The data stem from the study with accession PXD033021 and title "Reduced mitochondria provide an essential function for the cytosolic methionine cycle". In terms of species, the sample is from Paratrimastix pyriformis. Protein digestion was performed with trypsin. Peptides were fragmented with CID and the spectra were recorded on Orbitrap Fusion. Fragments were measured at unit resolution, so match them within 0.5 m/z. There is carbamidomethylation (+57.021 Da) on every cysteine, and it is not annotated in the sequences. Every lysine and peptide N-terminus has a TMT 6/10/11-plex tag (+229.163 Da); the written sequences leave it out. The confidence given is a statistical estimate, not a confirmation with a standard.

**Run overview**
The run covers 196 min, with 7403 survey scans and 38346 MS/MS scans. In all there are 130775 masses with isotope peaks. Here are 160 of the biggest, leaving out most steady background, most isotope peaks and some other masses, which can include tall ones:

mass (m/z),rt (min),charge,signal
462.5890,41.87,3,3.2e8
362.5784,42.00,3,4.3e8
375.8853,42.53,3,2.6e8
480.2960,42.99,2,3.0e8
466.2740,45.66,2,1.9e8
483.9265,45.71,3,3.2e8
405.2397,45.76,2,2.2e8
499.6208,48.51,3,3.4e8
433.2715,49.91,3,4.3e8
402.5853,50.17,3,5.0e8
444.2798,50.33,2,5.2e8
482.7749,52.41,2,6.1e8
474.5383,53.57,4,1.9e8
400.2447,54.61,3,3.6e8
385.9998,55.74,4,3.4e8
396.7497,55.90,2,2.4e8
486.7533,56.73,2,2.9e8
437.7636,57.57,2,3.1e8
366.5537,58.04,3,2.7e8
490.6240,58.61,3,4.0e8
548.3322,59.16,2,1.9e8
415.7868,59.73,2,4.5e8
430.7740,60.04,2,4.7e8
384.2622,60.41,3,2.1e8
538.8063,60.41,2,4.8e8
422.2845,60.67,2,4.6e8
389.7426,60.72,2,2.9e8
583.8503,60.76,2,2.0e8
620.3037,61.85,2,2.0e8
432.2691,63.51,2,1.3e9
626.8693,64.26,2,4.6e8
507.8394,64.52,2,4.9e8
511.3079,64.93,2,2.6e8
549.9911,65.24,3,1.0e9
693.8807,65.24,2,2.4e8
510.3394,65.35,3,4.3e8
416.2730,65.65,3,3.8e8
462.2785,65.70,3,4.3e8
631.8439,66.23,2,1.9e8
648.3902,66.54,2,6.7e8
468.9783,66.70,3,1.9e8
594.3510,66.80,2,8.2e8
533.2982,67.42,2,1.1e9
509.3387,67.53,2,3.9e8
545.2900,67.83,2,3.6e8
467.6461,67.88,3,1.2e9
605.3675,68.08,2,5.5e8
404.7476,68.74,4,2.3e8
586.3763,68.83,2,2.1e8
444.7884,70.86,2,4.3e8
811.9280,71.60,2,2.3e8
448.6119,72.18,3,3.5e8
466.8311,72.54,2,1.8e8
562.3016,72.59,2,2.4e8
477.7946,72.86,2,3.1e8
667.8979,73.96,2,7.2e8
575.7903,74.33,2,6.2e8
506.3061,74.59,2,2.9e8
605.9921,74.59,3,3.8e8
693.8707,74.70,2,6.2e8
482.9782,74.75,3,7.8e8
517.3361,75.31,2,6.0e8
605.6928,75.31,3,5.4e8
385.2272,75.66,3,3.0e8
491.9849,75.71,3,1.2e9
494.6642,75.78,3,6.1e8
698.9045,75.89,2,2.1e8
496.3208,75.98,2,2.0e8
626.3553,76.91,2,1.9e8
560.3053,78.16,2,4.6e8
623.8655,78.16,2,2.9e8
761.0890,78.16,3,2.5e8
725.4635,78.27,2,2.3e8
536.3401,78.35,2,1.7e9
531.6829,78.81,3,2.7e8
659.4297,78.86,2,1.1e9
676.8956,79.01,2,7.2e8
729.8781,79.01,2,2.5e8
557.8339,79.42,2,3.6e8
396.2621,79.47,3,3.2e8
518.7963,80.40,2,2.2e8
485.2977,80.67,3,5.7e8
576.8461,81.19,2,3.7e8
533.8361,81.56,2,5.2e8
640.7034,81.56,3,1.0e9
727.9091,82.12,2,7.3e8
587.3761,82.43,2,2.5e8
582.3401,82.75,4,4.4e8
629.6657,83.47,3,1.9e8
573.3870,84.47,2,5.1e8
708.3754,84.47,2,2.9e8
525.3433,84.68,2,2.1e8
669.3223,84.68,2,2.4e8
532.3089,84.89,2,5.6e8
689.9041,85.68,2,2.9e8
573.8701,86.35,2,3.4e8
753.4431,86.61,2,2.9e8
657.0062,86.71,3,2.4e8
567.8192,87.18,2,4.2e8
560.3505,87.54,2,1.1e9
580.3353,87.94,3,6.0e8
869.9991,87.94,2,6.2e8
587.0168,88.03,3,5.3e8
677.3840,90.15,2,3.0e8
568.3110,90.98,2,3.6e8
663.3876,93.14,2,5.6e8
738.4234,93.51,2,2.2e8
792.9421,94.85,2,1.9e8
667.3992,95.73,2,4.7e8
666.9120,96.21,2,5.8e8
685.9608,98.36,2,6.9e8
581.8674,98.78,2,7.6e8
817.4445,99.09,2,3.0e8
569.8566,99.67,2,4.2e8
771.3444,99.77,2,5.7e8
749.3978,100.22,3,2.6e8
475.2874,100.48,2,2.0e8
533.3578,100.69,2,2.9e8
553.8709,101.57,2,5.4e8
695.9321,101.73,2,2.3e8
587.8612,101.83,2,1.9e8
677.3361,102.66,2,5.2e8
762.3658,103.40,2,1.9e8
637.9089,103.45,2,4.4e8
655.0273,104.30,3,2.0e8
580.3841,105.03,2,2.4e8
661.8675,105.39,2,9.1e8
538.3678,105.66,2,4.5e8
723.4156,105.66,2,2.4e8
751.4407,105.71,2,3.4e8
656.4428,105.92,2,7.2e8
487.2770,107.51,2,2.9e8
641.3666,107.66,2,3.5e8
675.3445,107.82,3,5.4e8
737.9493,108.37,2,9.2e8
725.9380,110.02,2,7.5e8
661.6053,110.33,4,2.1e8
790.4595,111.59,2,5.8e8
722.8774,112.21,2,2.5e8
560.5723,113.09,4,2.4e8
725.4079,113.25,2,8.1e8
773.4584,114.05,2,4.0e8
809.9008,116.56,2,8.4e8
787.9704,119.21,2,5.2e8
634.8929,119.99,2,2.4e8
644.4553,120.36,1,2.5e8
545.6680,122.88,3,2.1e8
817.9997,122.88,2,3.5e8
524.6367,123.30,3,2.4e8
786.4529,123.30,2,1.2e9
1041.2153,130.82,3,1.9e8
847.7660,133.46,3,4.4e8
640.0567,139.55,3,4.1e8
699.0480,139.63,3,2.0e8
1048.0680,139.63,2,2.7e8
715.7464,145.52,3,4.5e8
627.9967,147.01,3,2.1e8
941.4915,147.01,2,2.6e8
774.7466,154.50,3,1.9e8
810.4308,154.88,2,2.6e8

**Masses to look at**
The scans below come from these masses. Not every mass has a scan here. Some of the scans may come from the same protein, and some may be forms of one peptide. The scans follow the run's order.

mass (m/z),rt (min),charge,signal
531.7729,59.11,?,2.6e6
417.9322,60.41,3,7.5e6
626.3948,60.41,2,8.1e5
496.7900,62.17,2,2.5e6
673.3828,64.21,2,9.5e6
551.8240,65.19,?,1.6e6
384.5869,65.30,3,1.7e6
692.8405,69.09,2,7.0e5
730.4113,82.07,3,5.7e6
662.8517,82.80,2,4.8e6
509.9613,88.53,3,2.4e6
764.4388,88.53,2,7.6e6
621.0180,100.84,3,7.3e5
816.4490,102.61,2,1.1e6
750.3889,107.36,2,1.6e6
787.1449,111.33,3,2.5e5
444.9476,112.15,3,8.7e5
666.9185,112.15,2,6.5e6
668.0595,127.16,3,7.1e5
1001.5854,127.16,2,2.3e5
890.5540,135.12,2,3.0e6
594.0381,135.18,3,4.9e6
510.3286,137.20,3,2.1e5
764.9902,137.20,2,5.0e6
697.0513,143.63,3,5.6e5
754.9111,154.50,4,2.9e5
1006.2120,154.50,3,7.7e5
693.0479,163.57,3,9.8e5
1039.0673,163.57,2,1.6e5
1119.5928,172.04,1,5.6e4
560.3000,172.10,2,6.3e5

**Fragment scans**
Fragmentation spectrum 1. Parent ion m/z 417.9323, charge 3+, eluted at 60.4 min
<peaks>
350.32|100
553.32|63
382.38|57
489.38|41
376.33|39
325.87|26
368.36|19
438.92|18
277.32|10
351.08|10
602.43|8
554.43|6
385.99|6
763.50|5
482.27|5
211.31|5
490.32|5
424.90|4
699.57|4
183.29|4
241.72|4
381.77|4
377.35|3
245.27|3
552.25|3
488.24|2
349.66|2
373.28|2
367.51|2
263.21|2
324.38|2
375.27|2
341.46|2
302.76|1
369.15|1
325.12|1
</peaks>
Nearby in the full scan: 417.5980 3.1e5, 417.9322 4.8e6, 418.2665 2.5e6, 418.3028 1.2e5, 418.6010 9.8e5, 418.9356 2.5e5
Rank 1: HDAPLLK
Confidence in the match: firm, 99%
From: RNA helicase (PAPYR_24, A0ABQ8UVD2)
Ion assignments:
350.32 → y4^2
553.32 → b3
382.38 → b5^2
489.38 → y2
376.33 → y1
325.87 → b4^2
438.92 → b6^2
277.32 → b3^2
602.43 → y3
554.43 → b3 M+1
385.99 → y5^2
763.50 → b5
482.27 → b2
490.32 → y2 M+1
699.57 → y4
241.72 → b2^2
377.35 → y1 M+1
245.27 → y2^2
373.28 → b5-H2O^2

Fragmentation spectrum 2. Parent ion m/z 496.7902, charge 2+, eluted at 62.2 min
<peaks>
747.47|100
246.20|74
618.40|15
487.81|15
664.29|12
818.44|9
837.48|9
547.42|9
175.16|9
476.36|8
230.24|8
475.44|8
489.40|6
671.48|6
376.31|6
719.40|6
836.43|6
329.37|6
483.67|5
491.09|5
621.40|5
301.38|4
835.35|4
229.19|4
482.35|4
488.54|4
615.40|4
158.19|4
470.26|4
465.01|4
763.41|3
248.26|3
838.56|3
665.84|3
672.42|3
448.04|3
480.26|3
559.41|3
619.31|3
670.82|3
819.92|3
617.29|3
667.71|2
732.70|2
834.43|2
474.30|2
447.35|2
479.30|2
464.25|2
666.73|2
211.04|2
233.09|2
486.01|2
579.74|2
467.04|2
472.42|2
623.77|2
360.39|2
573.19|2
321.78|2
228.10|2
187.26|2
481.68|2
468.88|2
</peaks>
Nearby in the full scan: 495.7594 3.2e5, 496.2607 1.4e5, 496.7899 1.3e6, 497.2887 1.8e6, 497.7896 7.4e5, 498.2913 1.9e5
Rank 1: VFAAEAR
Confidence in the match: firm, 99%
From: Uncharacterized protein (PAPYR_4159, A0ABQ8UP12)
Ion assignments:
747.47 → b5
246.20 → y2
618.40 → b4
487.81 → precursor-H2O^2
664.29 → y6
818.44 → b6
547.42 → b3
175.16 → y1
476.36 → b2
329.37 → b1
301.38 → a1
229.19 → y2-NH3
158.19 → y1-NH3
619.31 → b4 M+1

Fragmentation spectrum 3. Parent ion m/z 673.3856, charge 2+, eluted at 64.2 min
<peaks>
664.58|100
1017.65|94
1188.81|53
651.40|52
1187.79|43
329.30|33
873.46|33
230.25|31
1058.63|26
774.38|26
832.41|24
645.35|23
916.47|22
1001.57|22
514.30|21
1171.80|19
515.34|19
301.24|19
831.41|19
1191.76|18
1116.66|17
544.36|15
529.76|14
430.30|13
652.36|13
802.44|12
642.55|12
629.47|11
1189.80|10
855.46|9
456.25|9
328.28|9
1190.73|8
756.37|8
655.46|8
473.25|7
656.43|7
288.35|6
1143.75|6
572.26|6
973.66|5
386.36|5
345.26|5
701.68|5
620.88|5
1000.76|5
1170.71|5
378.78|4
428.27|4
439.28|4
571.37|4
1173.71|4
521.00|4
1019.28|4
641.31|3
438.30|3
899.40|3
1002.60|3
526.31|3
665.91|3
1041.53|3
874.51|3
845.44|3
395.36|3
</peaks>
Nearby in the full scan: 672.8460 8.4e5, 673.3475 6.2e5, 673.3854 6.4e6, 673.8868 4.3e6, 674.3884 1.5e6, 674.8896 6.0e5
Rank 1: VTNETVQGIR
Confidence in the match: firm, 99%
From: Multidrug resistance-associated protein (PAPYR_3321, A0ABQ8UMA8)
Ion assignments:
664.58 → precursor-H2O^2
1017.65 → y9
329.30 → b1
873.46 → b6
1058.63 → b8
774.38 → b5
645.35 → a4
916.47 → y8
1001.57 → b7
1171.80 → b9
301.24 → a1
544.36 → b3
430.30 → b2
802.44 → y7
855.46 → b6-H2O
456.25 → y4-NH3
328.28 → y3-NH3 or y6-H2O^2
756.37 → b5-H2O
473.25 → y4
288.35 → y2
1143.75 → a9
572.26 → y5
973.66 → a7
345.26 → y3
899.40 → y8-NH3
1002.60 → b7 M+1
526.31 → b3-H2O
1041.53 → b8-NH3
874.51 → b6 M+1

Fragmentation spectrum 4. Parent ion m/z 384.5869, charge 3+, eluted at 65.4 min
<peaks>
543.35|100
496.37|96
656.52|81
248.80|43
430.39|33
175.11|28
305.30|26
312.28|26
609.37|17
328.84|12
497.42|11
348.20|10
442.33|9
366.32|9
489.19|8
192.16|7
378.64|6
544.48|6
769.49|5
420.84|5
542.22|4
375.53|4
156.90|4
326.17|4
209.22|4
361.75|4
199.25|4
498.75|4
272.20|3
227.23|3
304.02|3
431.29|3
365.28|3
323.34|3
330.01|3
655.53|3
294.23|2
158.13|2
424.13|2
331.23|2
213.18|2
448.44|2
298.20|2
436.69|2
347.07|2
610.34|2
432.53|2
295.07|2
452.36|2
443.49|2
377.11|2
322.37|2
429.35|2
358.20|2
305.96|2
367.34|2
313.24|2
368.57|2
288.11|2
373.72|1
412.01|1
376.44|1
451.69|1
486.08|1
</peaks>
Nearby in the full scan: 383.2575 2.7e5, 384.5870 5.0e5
Rank 1: TVIIIAHR
Confidence in the match: firm, 99%
From: Multidrug resistance-associated protein (PAPYR_3321, A0ABQ8UMA8)
Ion assignments:
543.35 → b3
496.37 → y4
656.52 → b4
248.80 → y4^2
430.39 → b2
175.11 → y1
305.30 → y5^2
312.28 → y2
609.37 → y5
328.84 → b4^2
497.42 → y4 M+1
192.16 → y3^2
544.48 → b3 M+1
769.49 → b5
420.84 → b6^2
361.75 → y6^2
431.29 → b2 M+1
365.28 → y3-H2O
294.23 → y2-H2O
610.34 → y5 M+1

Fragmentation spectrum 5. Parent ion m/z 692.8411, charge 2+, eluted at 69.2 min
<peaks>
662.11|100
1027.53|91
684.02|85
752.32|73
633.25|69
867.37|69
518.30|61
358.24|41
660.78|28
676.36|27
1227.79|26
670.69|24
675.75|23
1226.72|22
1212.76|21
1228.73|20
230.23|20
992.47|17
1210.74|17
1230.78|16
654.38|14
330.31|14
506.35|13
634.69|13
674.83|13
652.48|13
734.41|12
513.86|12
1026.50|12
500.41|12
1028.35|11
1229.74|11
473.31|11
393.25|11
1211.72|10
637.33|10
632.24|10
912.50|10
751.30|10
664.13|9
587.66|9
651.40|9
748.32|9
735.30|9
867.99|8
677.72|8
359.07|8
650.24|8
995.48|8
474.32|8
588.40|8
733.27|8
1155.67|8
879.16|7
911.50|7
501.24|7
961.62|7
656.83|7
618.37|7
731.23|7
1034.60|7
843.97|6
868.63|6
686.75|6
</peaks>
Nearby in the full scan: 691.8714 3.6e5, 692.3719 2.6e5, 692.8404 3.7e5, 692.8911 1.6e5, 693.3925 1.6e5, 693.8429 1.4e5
Rank 1: YLMDDQTNR
Confidence in the match: firm, 99%
From: Smpdl3a protein (PAPYR_7159, A0ABQ8UI12)
Ion assignments:
684.02 → precursor-H2O^2
752.32 → b4
633.25 → y5
867.37 → b5
518.30 → y4
992.47 → y8
1210.74 → b8
506.35 → b2
734.41 → b4-H2O
393.25 → b1
1211.72 → b8 M+1
637.33 → b3
748.32 → y6
995.48 → b6
731.23 → y6-NH3

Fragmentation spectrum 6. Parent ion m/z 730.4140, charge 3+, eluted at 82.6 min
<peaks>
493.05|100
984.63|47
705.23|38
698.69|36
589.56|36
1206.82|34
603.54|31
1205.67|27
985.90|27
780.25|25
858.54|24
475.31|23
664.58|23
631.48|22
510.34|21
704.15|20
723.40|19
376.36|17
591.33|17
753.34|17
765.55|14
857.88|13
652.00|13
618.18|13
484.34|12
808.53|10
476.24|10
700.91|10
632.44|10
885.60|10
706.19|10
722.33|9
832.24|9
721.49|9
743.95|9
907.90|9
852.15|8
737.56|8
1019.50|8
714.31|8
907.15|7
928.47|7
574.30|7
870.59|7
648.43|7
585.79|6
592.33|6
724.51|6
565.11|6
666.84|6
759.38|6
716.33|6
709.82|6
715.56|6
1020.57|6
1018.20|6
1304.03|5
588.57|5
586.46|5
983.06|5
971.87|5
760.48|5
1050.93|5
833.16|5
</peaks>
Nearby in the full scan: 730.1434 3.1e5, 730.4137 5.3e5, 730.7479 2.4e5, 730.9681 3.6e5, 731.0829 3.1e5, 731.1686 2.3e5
Rank 1: HEGAVPAAGWPQQGVVK
Confidence in the match: firm, 99%
From: a variant or close relative of Multidrug resistance-associated protein (PAPYR_3321, A0ABQ8UMA8)
Ion assignments:
493.05 → y7^2
984.63 → y7
603.54 → b10^2
1205.67 → b10
780.25 → b13^2
475.31 → y2
631.48 → y4
510.34 → b9^2
723.40 → b5
376.36 → y1
857.88 → b15^2
652.00 → b11^2
808.53 → b14^2
476.24 → y2 M+1
632.44 → y4 M+1
907.90 → b16^2
1019.50 → b9
574.30 → y3
870.59 → y6-NH3
585.79 → y8^2
724.51 → b5 M+1
759.38 → y5
1020.57 → b9 M+1

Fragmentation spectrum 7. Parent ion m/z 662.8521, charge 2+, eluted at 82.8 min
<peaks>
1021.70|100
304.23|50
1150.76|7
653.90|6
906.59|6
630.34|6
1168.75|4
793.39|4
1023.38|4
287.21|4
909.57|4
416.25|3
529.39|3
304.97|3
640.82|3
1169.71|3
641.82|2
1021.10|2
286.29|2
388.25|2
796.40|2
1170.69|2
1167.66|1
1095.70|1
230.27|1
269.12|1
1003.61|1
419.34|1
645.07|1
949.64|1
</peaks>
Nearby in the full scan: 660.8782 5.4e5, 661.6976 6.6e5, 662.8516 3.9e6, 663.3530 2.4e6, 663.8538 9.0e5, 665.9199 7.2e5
Rank 1: GELTYLDER
Confidence in the match: firm, 99%
From: 66 kDa stress protein (PAPYR_7078, A0ABQ8UDW7)
Ion assignments:
1021.70 → b7
304.23 → y2
1150.76 → b8
653.90 → precursor-H2O^2
906.59 → b6
630.34 → b4
793.39 → b5
909.57 → y7
416.25 → b2
529.39 → b3
286.29 → y2-H2O
388.25 → a2
1003.61 → b7-H2O

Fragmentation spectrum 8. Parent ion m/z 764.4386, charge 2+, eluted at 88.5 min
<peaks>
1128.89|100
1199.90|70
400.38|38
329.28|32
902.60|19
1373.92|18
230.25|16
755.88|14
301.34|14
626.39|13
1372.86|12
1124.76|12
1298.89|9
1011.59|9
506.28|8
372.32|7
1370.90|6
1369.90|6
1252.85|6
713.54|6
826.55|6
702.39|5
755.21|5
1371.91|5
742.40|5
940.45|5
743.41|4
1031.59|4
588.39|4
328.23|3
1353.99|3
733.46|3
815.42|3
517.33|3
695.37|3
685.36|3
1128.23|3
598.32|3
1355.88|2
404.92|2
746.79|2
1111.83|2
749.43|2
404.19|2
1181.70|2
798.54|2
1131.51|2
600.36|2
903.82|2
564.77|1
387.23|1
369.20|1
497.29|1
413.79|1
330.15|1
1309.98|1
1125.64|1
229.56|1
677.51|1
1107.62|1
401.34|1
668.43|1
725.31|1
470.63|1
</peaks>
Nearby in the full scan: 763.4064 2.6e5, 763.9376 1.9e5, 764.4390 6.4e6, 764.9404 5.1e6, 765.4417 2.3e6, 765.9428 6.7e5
Rank 1: VAPESLNALQTR
Confidence in the match: firm, 99%
From: RNA helicase (PAPYR_24, A0ABQ8UVD2)
Ion assignments:
1128.89 → y10
1199.90 → y11
400.38 → b2
329.28 → b1
902.60 → y8
301.34 → a1
626.39 → b4
1124.76 → b9
1011.59 → b8
372.32 → a2
1252.85 → b10
713.54 → b5
826.55 → b6
702.39 → y6
940.45 → b7
1031.59 → y9
588.39 → y5
1353.99 → b11
815.42 → y7
517.33 → y4
695.37 → b5-H2O
598.32 → a4
1125.64 → b9 M+1
401.34 → b2 M+1

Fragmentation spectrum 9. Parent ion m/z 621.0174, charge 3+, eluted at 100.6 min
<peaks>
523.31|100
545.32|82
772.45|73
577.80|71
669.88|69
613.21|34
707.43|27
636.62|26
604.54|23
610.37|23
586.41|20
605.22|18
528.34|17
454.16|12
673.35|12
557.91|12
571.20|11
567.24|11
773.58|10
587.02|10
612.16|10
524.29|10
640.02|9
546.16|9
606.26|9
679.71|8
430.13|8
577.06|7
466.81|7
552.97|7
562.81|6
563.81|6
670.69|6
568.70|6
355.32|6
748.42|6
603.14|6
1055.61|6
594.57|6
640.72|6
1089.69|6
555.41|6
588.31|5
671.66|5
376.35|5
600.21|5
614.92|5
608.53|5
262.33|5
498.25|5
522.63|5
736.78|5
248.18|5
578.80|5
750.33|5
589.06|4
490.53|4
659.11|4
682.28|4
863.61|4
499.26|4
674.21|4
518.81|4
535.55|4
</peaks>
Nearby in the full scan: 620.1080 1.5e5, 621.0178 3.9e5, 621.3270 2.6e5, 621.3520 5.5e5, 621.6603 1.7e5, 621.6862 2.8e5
Rank 1: TVDQVPEGVALPPGPR
Confidence in the match: firm, 99%
From: Uncharacterized protein (PAPYR_4138, A0ABQ8UKK4)
Ion assignments:
523.31 → y5
545.32 → b3 or y11^2
772.45 → b5
577.80 → b9^2
669.88 → b11^2
613.21 → b10^2
707.43 → y7
604.54 → b10-H2O^2
528.34 → b8^2
673.35 → b4
773.58 → b5 M+1
524.29 → y5 M+1
1055.61 → b8
1089.69 → y11
659.11 → y13^2
863.61 → y9
674.21 → b4 M+1

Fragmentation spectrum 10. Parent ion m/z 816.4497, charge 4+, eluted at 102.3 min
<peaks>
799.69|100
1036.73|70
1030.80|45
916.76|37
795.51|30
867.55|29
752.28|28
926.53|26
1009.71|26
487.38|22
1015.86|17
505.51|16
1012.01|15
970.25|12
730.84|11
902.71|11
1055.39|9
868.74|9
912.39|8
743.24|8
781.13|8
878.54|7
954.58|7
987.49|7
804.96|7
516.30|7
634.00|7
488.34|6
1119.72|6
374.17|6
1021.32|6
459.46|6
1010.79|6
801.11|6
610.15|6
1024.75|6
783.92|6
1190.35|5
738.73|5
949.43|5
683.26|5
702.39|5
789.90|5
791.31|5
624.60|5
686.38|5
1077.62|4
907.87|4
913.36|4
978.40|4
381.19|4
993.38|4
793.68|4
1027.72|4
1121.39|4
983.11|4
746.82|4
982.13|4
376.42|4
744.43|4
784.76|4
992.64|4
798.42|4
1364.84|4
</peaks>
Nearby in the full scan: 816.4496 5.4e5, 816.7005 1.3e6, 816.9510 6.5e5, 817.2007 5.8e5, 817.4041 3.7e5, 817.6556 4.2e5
Rank 1: SGLPPGEPLRPERPGEGVAQPPLGELVER
Confidence in the match: firm, 99%
From: Uncharacterized protein (PAPYR_4138, A0ABQ8UKK4)
Ion assignments:
799.69 → y22^3
916.76 → b25^3
867.55 → b7
752.28 → b20^3
926.53 → y26^3
1009.71 → y9
487.38 → b3
1015.86 → y19^2
505.51 → y9^2
730.84 → b12^2
902.71 → y17^2
868.74 → b7 M+1
516.30 → y4
488.34 → b3 M+1
1119.72 → y10-H2O
374.17 → b2
459.46 → a3
1010.79 → y9 M+1
702.39 → y6
1077.62 → b9
992.64 → y9-NH3
1364.84 → y13

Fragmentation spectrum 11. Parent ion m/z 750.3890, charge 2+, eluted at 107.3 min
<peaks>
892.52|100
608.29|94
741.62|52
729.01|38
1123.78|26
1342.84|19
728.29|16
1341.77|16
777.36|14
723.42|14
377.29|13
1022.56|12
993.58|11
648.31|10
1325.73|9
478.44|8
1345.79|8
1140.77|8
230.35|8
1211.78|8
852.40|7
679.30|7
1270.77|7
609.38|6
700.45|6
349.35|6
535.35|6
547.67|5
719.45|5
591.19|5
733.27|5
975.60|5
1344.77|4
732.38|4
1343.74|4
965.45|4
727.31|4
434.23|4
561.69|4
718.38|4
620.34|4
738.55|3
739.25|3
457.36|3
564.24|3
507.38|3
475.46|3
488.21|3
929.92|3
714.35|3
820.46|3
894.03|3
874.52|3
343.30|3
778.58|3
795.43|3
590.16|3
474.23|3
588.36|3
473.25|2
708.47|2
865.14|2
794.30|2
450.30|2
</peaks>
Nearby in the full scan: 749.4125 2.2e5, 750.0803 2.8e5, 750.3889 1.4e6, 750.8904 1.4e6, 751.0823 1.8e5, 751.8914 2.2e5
Rank 1: FTGLEDTFANR
Confidence in the match: firm, 99%
From: Multidrug resistance-associated protein (PAPYR_3321, A0ABQ8UMA8)
Ion assignments:
892.52 → b6
608.29 → y5
741.62 → precursor-H2O^2
1123.78 → y10
777.36 → b5
723.42 → y6
377.29 → b1
1022.56 → y9
993.58 → b7
648.31 → b4
1325.73 → b10
478.44 → b2
1140.77 → b8
1211.78 → b9
852.40 → y7
609.38 → y5 M+1
349.35 → a1
535.35 → b3
975.60 → b7-H2O
620.34 → a4
874.52 → b6-H2O
343.30 → y3-NH3
450.30 → a2

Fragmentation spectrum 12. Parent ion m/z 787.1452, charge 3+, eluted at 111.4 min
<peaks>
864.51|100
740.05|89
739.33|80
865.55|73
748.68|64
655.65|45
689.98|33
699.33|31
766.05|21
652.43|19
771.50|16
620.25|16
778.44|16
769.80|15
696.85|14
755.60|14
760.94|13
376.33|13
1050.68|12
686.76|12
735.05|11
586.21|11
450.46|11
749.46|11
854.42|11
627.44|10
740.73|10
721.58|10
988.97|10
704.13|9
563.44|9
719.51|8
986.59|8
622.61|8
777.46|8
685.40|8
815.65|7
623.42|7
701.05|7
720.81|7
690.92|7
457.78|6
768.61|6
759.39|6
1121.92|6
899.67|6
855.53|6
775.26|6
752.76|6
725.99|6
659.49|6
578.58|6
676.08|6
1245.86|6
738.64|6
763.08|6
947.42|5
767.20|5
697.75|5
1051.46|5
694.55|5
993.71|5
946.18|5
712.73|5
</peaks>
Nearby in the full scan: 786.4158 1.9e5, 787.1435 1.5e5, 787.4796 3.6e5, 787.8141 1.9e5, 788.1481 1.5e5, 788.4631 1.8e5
Rank 1: KAIQPELASVPDYLK
Confidence in the match: firm, 99%
From: RNA helicase (PAPYR_24, A0ABQ8UVD2)
Ion assignments:
864.51 → y5
748.68 → b10^2
655.65 → b8^2
689.98 → b9-H2O^2
699.33 → b9^2
652.43 → y3
771.50 → b3
620.25 → b7^2
376.33 → y1
1050.68 → y7
450.46 → b4^2
854.42 → b12^2
563.44 → b6^2
899.67 → b4

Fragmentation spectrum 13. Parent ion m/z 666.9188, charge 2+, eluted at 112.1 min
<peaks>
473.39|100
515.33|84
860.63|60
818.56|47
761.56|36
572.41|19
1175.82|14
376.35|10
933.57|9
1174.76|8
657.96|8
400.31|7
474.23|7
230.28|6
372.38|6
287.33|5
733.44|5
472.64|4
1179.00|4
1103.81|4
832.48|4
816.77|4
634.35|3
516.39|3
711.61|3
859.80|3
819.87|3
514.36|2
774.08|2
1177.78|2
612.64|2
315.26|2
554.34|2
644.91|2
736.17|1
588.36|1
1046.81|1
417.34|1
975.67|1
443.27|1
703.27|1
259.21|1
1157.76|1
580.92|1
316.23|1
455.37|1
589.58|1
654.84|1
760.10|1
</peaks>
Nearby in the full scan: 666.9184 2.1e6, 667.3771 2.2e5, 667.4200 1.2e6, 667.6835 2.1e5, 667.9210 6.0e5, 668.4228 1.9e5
Rank 1: GIDFVVPK
Confidence in the match: firm, 99%
From: Multidrug resistance-associated protein (PAPYR_3321, A0ABQ8UMA8)
Ion assignments:
473.39 → y2
515.33 → b3
860.63 → b6
818.56 → y5
761.56 → b5
572.41 → y3
376.35 → y1
933.57 → y6
657.96 → precursor-H2O^2
400.31 → b2
474.23 → y2 M+1
372.38 → a2
287.33 → b1
733.44 → a5
832.48 → a6
634.35 → a4
516.39 → b3 M+1
259.21 → a1

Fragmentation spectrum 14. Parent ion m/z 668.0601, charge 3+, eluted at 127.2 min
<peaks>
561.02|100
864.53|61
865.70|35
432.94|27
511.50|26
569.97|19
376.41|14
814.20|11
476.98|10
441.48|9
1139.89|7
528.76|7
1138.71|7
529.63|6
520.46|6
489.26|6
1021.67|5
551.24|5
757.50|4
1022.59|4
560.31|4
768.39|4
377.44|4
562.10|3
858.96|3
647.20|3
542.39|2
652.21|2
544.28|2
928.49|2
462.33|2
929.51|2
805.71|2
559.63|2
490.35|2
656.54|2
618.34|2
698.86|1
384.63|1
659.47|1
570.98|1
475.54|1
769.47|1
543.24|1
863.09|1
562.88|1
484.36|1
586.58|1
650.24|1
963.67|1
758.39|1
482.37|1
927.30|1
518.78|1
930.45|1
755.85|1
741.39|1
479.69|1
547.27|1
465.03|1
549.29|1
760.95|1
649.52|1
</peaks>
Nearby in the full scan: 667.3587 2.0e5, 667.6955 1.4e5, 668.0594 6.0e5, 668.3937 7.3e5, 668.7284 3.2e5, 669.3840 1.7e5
Compared with scan 12, the neutral mass is about 357.26 Da lighter. The peaks in common include scan 12's y1 and y5. Moved by the same mass, divided by the ion's charge: that scan's b4 to 542.39 (b3 here), b7^2 to 441.48 (b6^2 here), b8^2 to 476.98 (b7^2 here), b9^2 to 520.46 (b8^2 here), b10^2 to 569.97 (b9^2 here).
Rank 1: AIQPELASVPDYLK
Confidence in the match: firm, 99%
From: RNA helicase (PAPYR_24, A0ABQ8UVD2)
Ion assignments:
561.02 → b9-H2O^2 or y8^2
864.53 → y5
865.70 → y5 M+1
432.94 → y5^2
511.50 → b8-H2O^2
569.97 → b9^2
376.41 → y1
814.20 → b13^2
476.98 → b7^2
441.48 → b6^2
1138.71 → b9
520.46 → b8^2
489.26 → y2
1021.67 → b8-H2O
757.50 → b12^2
768.39 → b5
377.44 → y1 M+1
542.39 → b3
490.35 → y2 M+1
769.47 → b5 M+1

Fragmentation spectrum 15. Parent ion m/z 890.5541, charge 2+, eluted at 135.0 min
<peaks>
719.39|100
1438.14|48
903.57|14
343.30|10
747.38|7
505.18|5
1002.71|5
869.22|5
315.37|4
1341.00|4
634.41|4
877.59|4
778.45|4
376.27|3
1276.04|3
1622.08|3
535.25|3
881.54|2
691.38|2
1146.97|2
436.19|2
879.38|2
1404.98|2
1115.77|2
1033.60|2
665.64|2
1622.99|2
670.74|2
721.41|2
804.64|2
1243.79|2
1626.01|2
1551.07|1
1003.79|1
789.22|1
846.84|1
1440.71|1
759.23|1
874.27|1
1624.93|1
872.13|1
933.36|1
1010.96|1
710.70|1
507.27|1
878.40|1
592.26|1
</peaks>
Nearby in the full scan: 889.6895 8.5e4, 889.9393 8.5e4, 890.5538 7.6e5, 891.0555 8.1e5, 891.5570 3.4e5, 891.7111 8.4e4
Rank 1: LPPQLVGVIEEK
Confidence in the match: firm, 99%
From: CAAX prenyl protease (PAPYR_438, A0ABQ8UZI0)
Ion assignments:
719.39 → y11^2
1438.14 → y11
903.57 → y6
343.30 → b1
747.38 → y4
505.18 → y2
1002.71 → y7
315.37 → a1
1341.00 → y10
634.41 → y3
877.59 → b6
778.45 → b5
376.27 → y1
1276.04 → b10
881.54 → precursor-H2O^2
1146.97 → b9
1404.98 → b11
1115.77 → y8
1033.60 → b8
1003.79 → y7 M+1
878.40 → b6 M+1

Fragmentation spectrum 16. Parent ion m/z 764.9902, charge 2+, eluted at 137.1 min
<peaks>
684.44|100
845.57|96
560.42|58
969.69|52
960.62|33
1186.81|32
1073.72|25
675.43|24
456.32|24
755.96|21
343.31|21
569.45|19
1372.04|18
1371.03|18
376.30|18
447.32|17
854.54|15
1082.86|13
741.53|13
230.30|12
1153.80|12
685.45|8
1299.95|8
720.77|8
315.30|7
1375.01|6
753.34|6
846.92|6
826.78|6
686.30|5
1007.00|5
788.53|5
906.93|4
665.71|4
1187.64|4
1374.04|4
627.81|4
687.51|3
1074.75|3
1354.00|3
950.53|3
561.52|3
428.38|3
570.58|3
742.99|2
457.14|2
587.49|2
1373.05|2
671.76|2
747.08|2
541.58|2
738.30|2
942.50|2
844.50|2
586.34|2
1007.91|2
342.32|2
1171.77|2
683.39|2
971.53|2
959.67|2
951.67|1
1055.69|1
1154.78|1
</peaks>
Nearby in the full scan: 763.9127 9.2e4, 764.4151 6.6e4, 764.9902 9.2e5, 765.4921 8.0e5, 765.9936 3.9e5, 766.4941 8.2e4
Rank 1: ILLDGIDIAK
Confidence in the match: firm, 99%
From: Multidrug resistance-associated protein (PAPYR_3321, A0ABQ8UMA8)
Ion assignments:
684.44 → b4
845.57 → y6
560.42 → y3
969.69 → b7
960.62 → y7
1186.81 → y9
1073.72 → y8
675.43 → y4
456.32 → b2
755.96 → precursor-H2O^2
343.31 → b1
569.45 → b3
376.30 → y1
447.32 → y2
854.54 → b6
1082.86 → b8
741.53 → b5
1153.80 → b9
685.45 → b4 M+1
315.30 → a1
788.53 → y5
1187.64 → y9 M+1
1074.75 → y8 M+1
561.52 → y3 M+1
428.38 → a2
570.58 → b3 M+1
457.14 → b2 M+1
1055.69 → y8-H2O
1154.78 → b9 M+1

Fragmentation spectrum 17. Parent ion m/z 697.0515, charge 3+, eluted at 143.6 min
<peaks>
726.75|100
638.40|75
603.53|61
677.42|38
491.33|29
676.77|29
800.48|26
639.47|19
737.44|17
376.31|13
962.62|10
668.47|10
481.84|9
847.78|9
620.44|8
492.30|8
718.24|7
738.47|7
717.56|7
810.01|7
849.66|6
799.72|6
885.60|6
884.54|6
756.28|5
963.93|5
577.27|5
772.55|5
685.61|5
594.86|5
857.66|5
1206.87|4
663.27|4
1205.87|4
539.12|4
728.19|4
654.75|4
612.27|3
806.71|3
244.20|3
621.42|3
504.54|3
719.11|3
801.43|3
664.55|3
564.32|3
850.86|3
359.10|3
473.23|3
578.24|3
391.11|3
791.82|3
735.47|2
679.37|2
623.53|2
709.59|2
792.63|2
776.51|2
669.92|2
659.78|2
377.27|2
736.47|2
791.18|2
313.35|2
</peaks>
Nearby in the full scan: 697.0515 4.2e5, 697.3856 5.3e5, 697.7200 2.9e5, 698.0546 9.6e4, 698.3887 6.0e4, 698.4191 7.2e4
Rank 1: TVFSANINEFVFDK
Confidence in the match: firm, 99%
From: Uncharacterized protein (PAPYR_4138, A0ABQ8UKK4)
Ion assignments:
726.75 → b11^2
638.40 → y3
603.53 → b9^2
491.33 → y2
676.77 → b10^2
639.47 → y3 M+1
737.44 → y4
376.31 → y1
962.62 → b7
481.84 → b7^2
620.44 → y3-H2O
492.30 → y2 M+1
738.47 → y4 M+1
884.54 → y5
857.66 → b13^2
664.55 → b4
564.32 → y7^2
735.47 → b5
377.27 → y1 M+1

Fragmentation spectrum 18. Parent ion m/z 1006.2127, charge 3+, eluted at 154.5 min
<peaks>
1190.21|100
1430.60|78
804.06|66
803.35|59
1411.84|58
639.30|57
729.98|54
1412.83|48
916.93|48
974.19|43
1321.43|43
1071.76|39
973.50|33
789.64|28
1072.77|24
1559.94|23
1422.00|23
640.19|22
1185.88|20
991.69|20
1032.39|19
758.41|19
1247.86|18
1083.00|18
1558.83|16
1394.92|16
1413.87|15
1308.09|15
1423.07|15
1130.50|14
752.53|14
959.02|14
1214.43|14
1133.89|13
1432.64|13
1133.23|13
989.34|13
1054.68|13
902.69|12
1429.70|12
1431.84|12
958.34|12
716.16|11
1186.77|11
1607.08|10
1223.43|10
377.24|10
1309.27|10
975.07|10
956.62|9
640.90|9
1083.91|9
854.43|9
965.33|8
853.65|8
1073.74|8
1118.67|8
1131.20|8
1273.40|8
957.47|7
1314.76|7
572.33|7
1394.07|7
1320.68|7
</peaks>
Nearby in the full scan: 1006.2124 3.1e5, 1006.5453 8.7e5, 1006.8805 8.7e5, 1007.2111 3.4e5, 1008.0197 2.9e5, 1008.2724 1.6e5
Rank 1: FFDITTFKFPENPSESVVANLR
Confidence in the match: firm, 99%
From: NAD P-binding protein (PAPYR_527, A0ABQ8UTU0)
Ion assignments:
803.35 → b9^2
1411.84 → y13
639.30 → b3
729.98 → b8^2
1412.83 → y13 M+1
916.93 → b11^2
1071.76 → y10
973.50 → b12^2
1072.77 → y10 M+1
1422.00 → b21^2
640.19 → b3 M+1
1032.39 → y16^2
758.41 → y7
1083.00 → y17^2
1558.83 → y14
1308.09 → b19^2
1130.50 → b15^2
752.53 → b4
959.02 → y15^2
1214.43 → b17-H2O^2
1133.23 → y18^2
1054.68 → y10-NH3
1223.43 → b17^2
377.24 → b1
956.62 → y9-H2O
853.65 → b5
1314.76 → y12
572.33 → y5
1320.68 → y21^2

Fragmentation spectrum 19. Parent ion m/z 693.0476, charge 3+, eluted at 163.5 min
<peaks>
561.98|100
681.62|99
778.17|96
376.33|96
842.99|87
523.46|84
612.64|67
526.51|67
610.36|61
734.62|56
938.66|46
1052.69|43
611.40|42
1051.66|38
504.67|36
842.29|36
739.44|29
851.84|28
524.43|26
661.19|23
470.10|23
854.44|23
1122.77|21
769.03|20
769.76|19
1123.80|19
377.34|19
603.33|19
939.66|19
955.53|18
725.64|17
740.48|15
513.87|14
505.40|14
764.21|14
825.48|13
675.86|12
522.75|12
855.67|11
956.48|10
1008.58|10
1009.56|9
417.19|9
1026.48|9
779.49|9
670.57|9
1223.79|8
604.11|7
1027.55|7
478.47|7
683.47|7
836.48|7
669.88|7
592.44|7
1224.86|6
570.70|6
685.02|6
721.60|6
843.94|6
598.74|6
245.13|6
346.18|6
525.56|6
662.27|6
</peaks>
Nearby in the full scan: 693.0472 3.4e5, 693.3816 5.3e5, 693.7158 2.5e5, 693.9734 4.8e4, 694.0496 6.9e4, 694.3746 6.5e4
Rank 1: GLFDYLIATDESFK
Confidence in the match: firm, 99%
From: RNA helicase (PAPYR_24, A0ABQ8UVD2)
Ion assignments:
561.98 → b8^2
778.17 → b12^2
376.33 → y1
523.46 → y2
612.64 → b9^2
526.51 → b7^2
610.36 → y3
734.62 → b11^2
938.66 → b6
1051.66 → b7
739.44 → y4
851.84 → b13^2
524.43 → y2 M+1
661.19 → b10-H2O^2
854.44 → y5
1122.77 → b8
769.03 → b12-H2O^2
1123.80 → b8 M+1
377.34 → y1 M+1
603.33 → b9-H2O^2
939.66 → b6 M+1
955.53 → y6
725.64 → b11-H2O^2
740.48 → y4 M+1
513.87 → y7^2
505.40 → y2-H2O or y7-NH3^2
825.48 → b5
956.48 → y6 M+1
1008.58 → y7-H2O
1026.48 → y7
1223.79 → b9
1027.55 → y7 M+1
478.47 → y6^2
836.48 → y5-H2O
669.88 → b10^2
592.44 → y3-H2O
1224.86 → b9 M+1
570.70 → y8^2
721.60 → y4-H2O

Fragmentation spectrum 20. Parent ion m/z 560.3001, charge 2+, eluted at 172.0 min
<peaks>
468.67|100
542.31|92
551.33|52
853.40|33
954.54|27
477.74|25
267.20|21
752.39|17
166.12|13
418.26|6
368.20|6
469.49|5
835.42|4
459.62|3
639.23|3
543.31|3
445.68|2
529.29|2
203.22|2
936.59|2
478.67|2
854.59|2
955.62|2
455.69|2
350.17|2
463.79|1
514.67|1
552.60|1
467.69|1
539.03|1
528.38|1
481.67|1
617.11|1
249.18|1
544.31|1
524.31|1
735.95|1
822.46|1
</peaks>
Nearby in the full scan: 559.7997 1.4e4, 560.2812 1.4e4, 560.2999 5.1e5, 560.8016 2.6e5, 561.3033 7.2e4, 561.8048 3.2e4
Compared with scan 18, the neutral mass is about 1897.03 Da lighter. Recurring here: scan 18's b3, b4 and b5.
Rank 1: FFDITTF
Confidence in the match: firm, 99%
From: NAD P-binding protein (PAPYR_527, A0ABQ8UTU0)
Ion assignments:
551.33 → precursor-H2O^2
853.40 → b5
954.54 → b6
267.20 → y2
752.39 → b4
166.12 → y1
368.20 → y3
835.42 → b5-H2O
639.23 → b3
854.59 → b5 M+1
955.62 → b6 M+1

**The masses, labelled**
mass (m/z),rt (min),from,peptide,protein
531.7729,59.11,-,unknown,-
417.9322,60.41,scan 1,HDAPLLK,RNA helicase (A0ABQ8UVD2)
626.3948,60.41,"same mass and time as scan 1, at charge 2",HDAPLLK,RNA helicase (A0ABQ8UVD2)
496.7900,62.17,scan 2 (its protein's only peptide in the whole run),VFAAEAR,Uncharacterized protein (A0ABQ8UP12) (rests on one peptide)
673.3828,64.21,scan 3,VTNETVQGIR,Multidrug resistance-associated protein (A0ABQ8UMA8)
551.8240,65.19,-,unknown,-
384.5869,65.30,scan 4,TVIIIAHR,Multidrug resistance-associated protein (A0ABQ8UMA8)
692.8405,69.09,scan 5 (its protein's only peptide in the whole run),YLMDDQTNR,Smpdl3a protein (A0ABQ8UI12) (rests on one peptide)
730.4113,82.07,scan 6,HEGAVPAAGWPQQGVVK,a variant or close relative of Multidrug resistance-associated protein (A0ABQ8UMA8)
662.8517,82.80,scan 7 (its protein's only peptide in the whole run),GELTYLDER,66 kDa stress protein (A0ABQ8UDW7) (rests on one peptide)
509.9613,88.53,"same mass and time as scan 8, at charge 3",VAPESLNALQTR,RNA helicase (A0ABQ8UVD2)
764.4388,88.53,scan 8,VAPESLNALQTR,RNA helicase (A0ABQ8UVD2)
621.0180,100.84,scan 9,TVDQVPEGVALPPGPR,Uncharacterized protein (A0ABQ8UKK4)
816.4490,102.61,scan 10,SGLPPGEPLRPERPGEGVAQPPLGELVER,Uncharacterized protein (A0ABQ8UKK4)
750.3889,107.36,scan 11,FTGLEDTFANR,Multidrug resistance-associated protein (A0ABQ8UMA8)
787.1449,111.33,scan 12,KAIQPELASVPDYLK,RNA helicase (A0ABQ8UVD2)
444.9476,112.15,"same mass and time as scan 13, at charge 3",GIDFVVPK,Multidrug resistance-associated protein (A0ABQ8UMA8)
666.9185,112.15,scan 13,GIDFVVPK,Multidrug resistance-associated protein (A0ABQ8UMA8)
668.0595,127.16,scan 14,AIQPELASVPDYLK,RNA helicase (A0ABQ8UVD2)
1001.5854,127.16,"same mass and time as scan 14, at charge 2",AIQPELASVPDYLK,RNA helicase (A0ABQ8UVD2)
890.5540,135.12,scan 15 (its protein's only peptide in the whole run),LPPQLVGVIEEK,CAAX prenyl protease (A0ABQ8UZI0) (rests on one peptide)
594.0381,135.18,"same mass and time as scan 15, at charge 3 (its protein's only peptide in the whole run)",LPPQLVGVIEEK,CAAX prenyl protease (A0ABQ8UZI0) (rests on one peptide)
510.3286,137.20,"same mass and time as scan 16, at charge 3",ILLDGIDIAK,Multidrug resistance-associated protein (A0ABQ8UMA8)
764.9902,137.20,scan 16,ILLDGIDIAK,Multidrug resistance-associated protein (A0ABQ8UMA8)
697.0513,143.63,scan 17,TVFSANINEFVFDK,Uncharacterized protein (A0ABQ8UKK4)
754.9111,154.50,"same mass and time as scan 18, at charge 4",FFDITTFKFPENPSESVVANLR,NAD P-binding protein (A0ABQ8UTU0)
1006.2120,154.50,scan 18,FFDITTFKFPENPSESVVANLR,NAD P-binding protein (A0ABQ8UTU0)
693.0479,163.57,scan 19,GLFDYLIATDESFK,RNA helicase (A0ABQ8UVD2)
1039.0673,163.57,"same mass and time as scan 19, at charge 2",GLFDYLIATDESFK,RNA helicase (A0ABQ8UVD2)
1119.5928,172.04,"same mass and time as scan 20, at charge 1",FFDITTF,NAD P-binding protein (A0ABQ8UTU0)
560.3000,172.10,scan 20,FFDITTF,NAD P-binding protein (A0ABQ8UTU0)

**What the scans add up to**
- Scans 1, 8, 12, 14 and 19: 5 peptides of RNA helicase (PAPYR_24, A0ABQ8UVD2). These scans cover residues 470-483, 692-703 and 754-775 of its 863 residues.
- Scans 3, 4, 6, 11, 13 and 16: 6 peptides of Multidrug resistance-associated protein (PAPYR_3321, A0ABQ8UMA8) or of its close relatives.
- Scans 9, 10 and 17: 3 peptides of Uncharacterized protein (PAPYR_4138, A0ABQ8UKK4). These scans cover residues 53-66, 1034-1062 and 1092-1107 of its 1290 residues.
- Scans 18 and 20: 2 peptides of NAD P-binding protein (PAPYR_527, A0ABQ8UTU0). These scans cover residues 269-290 of its 395 residues.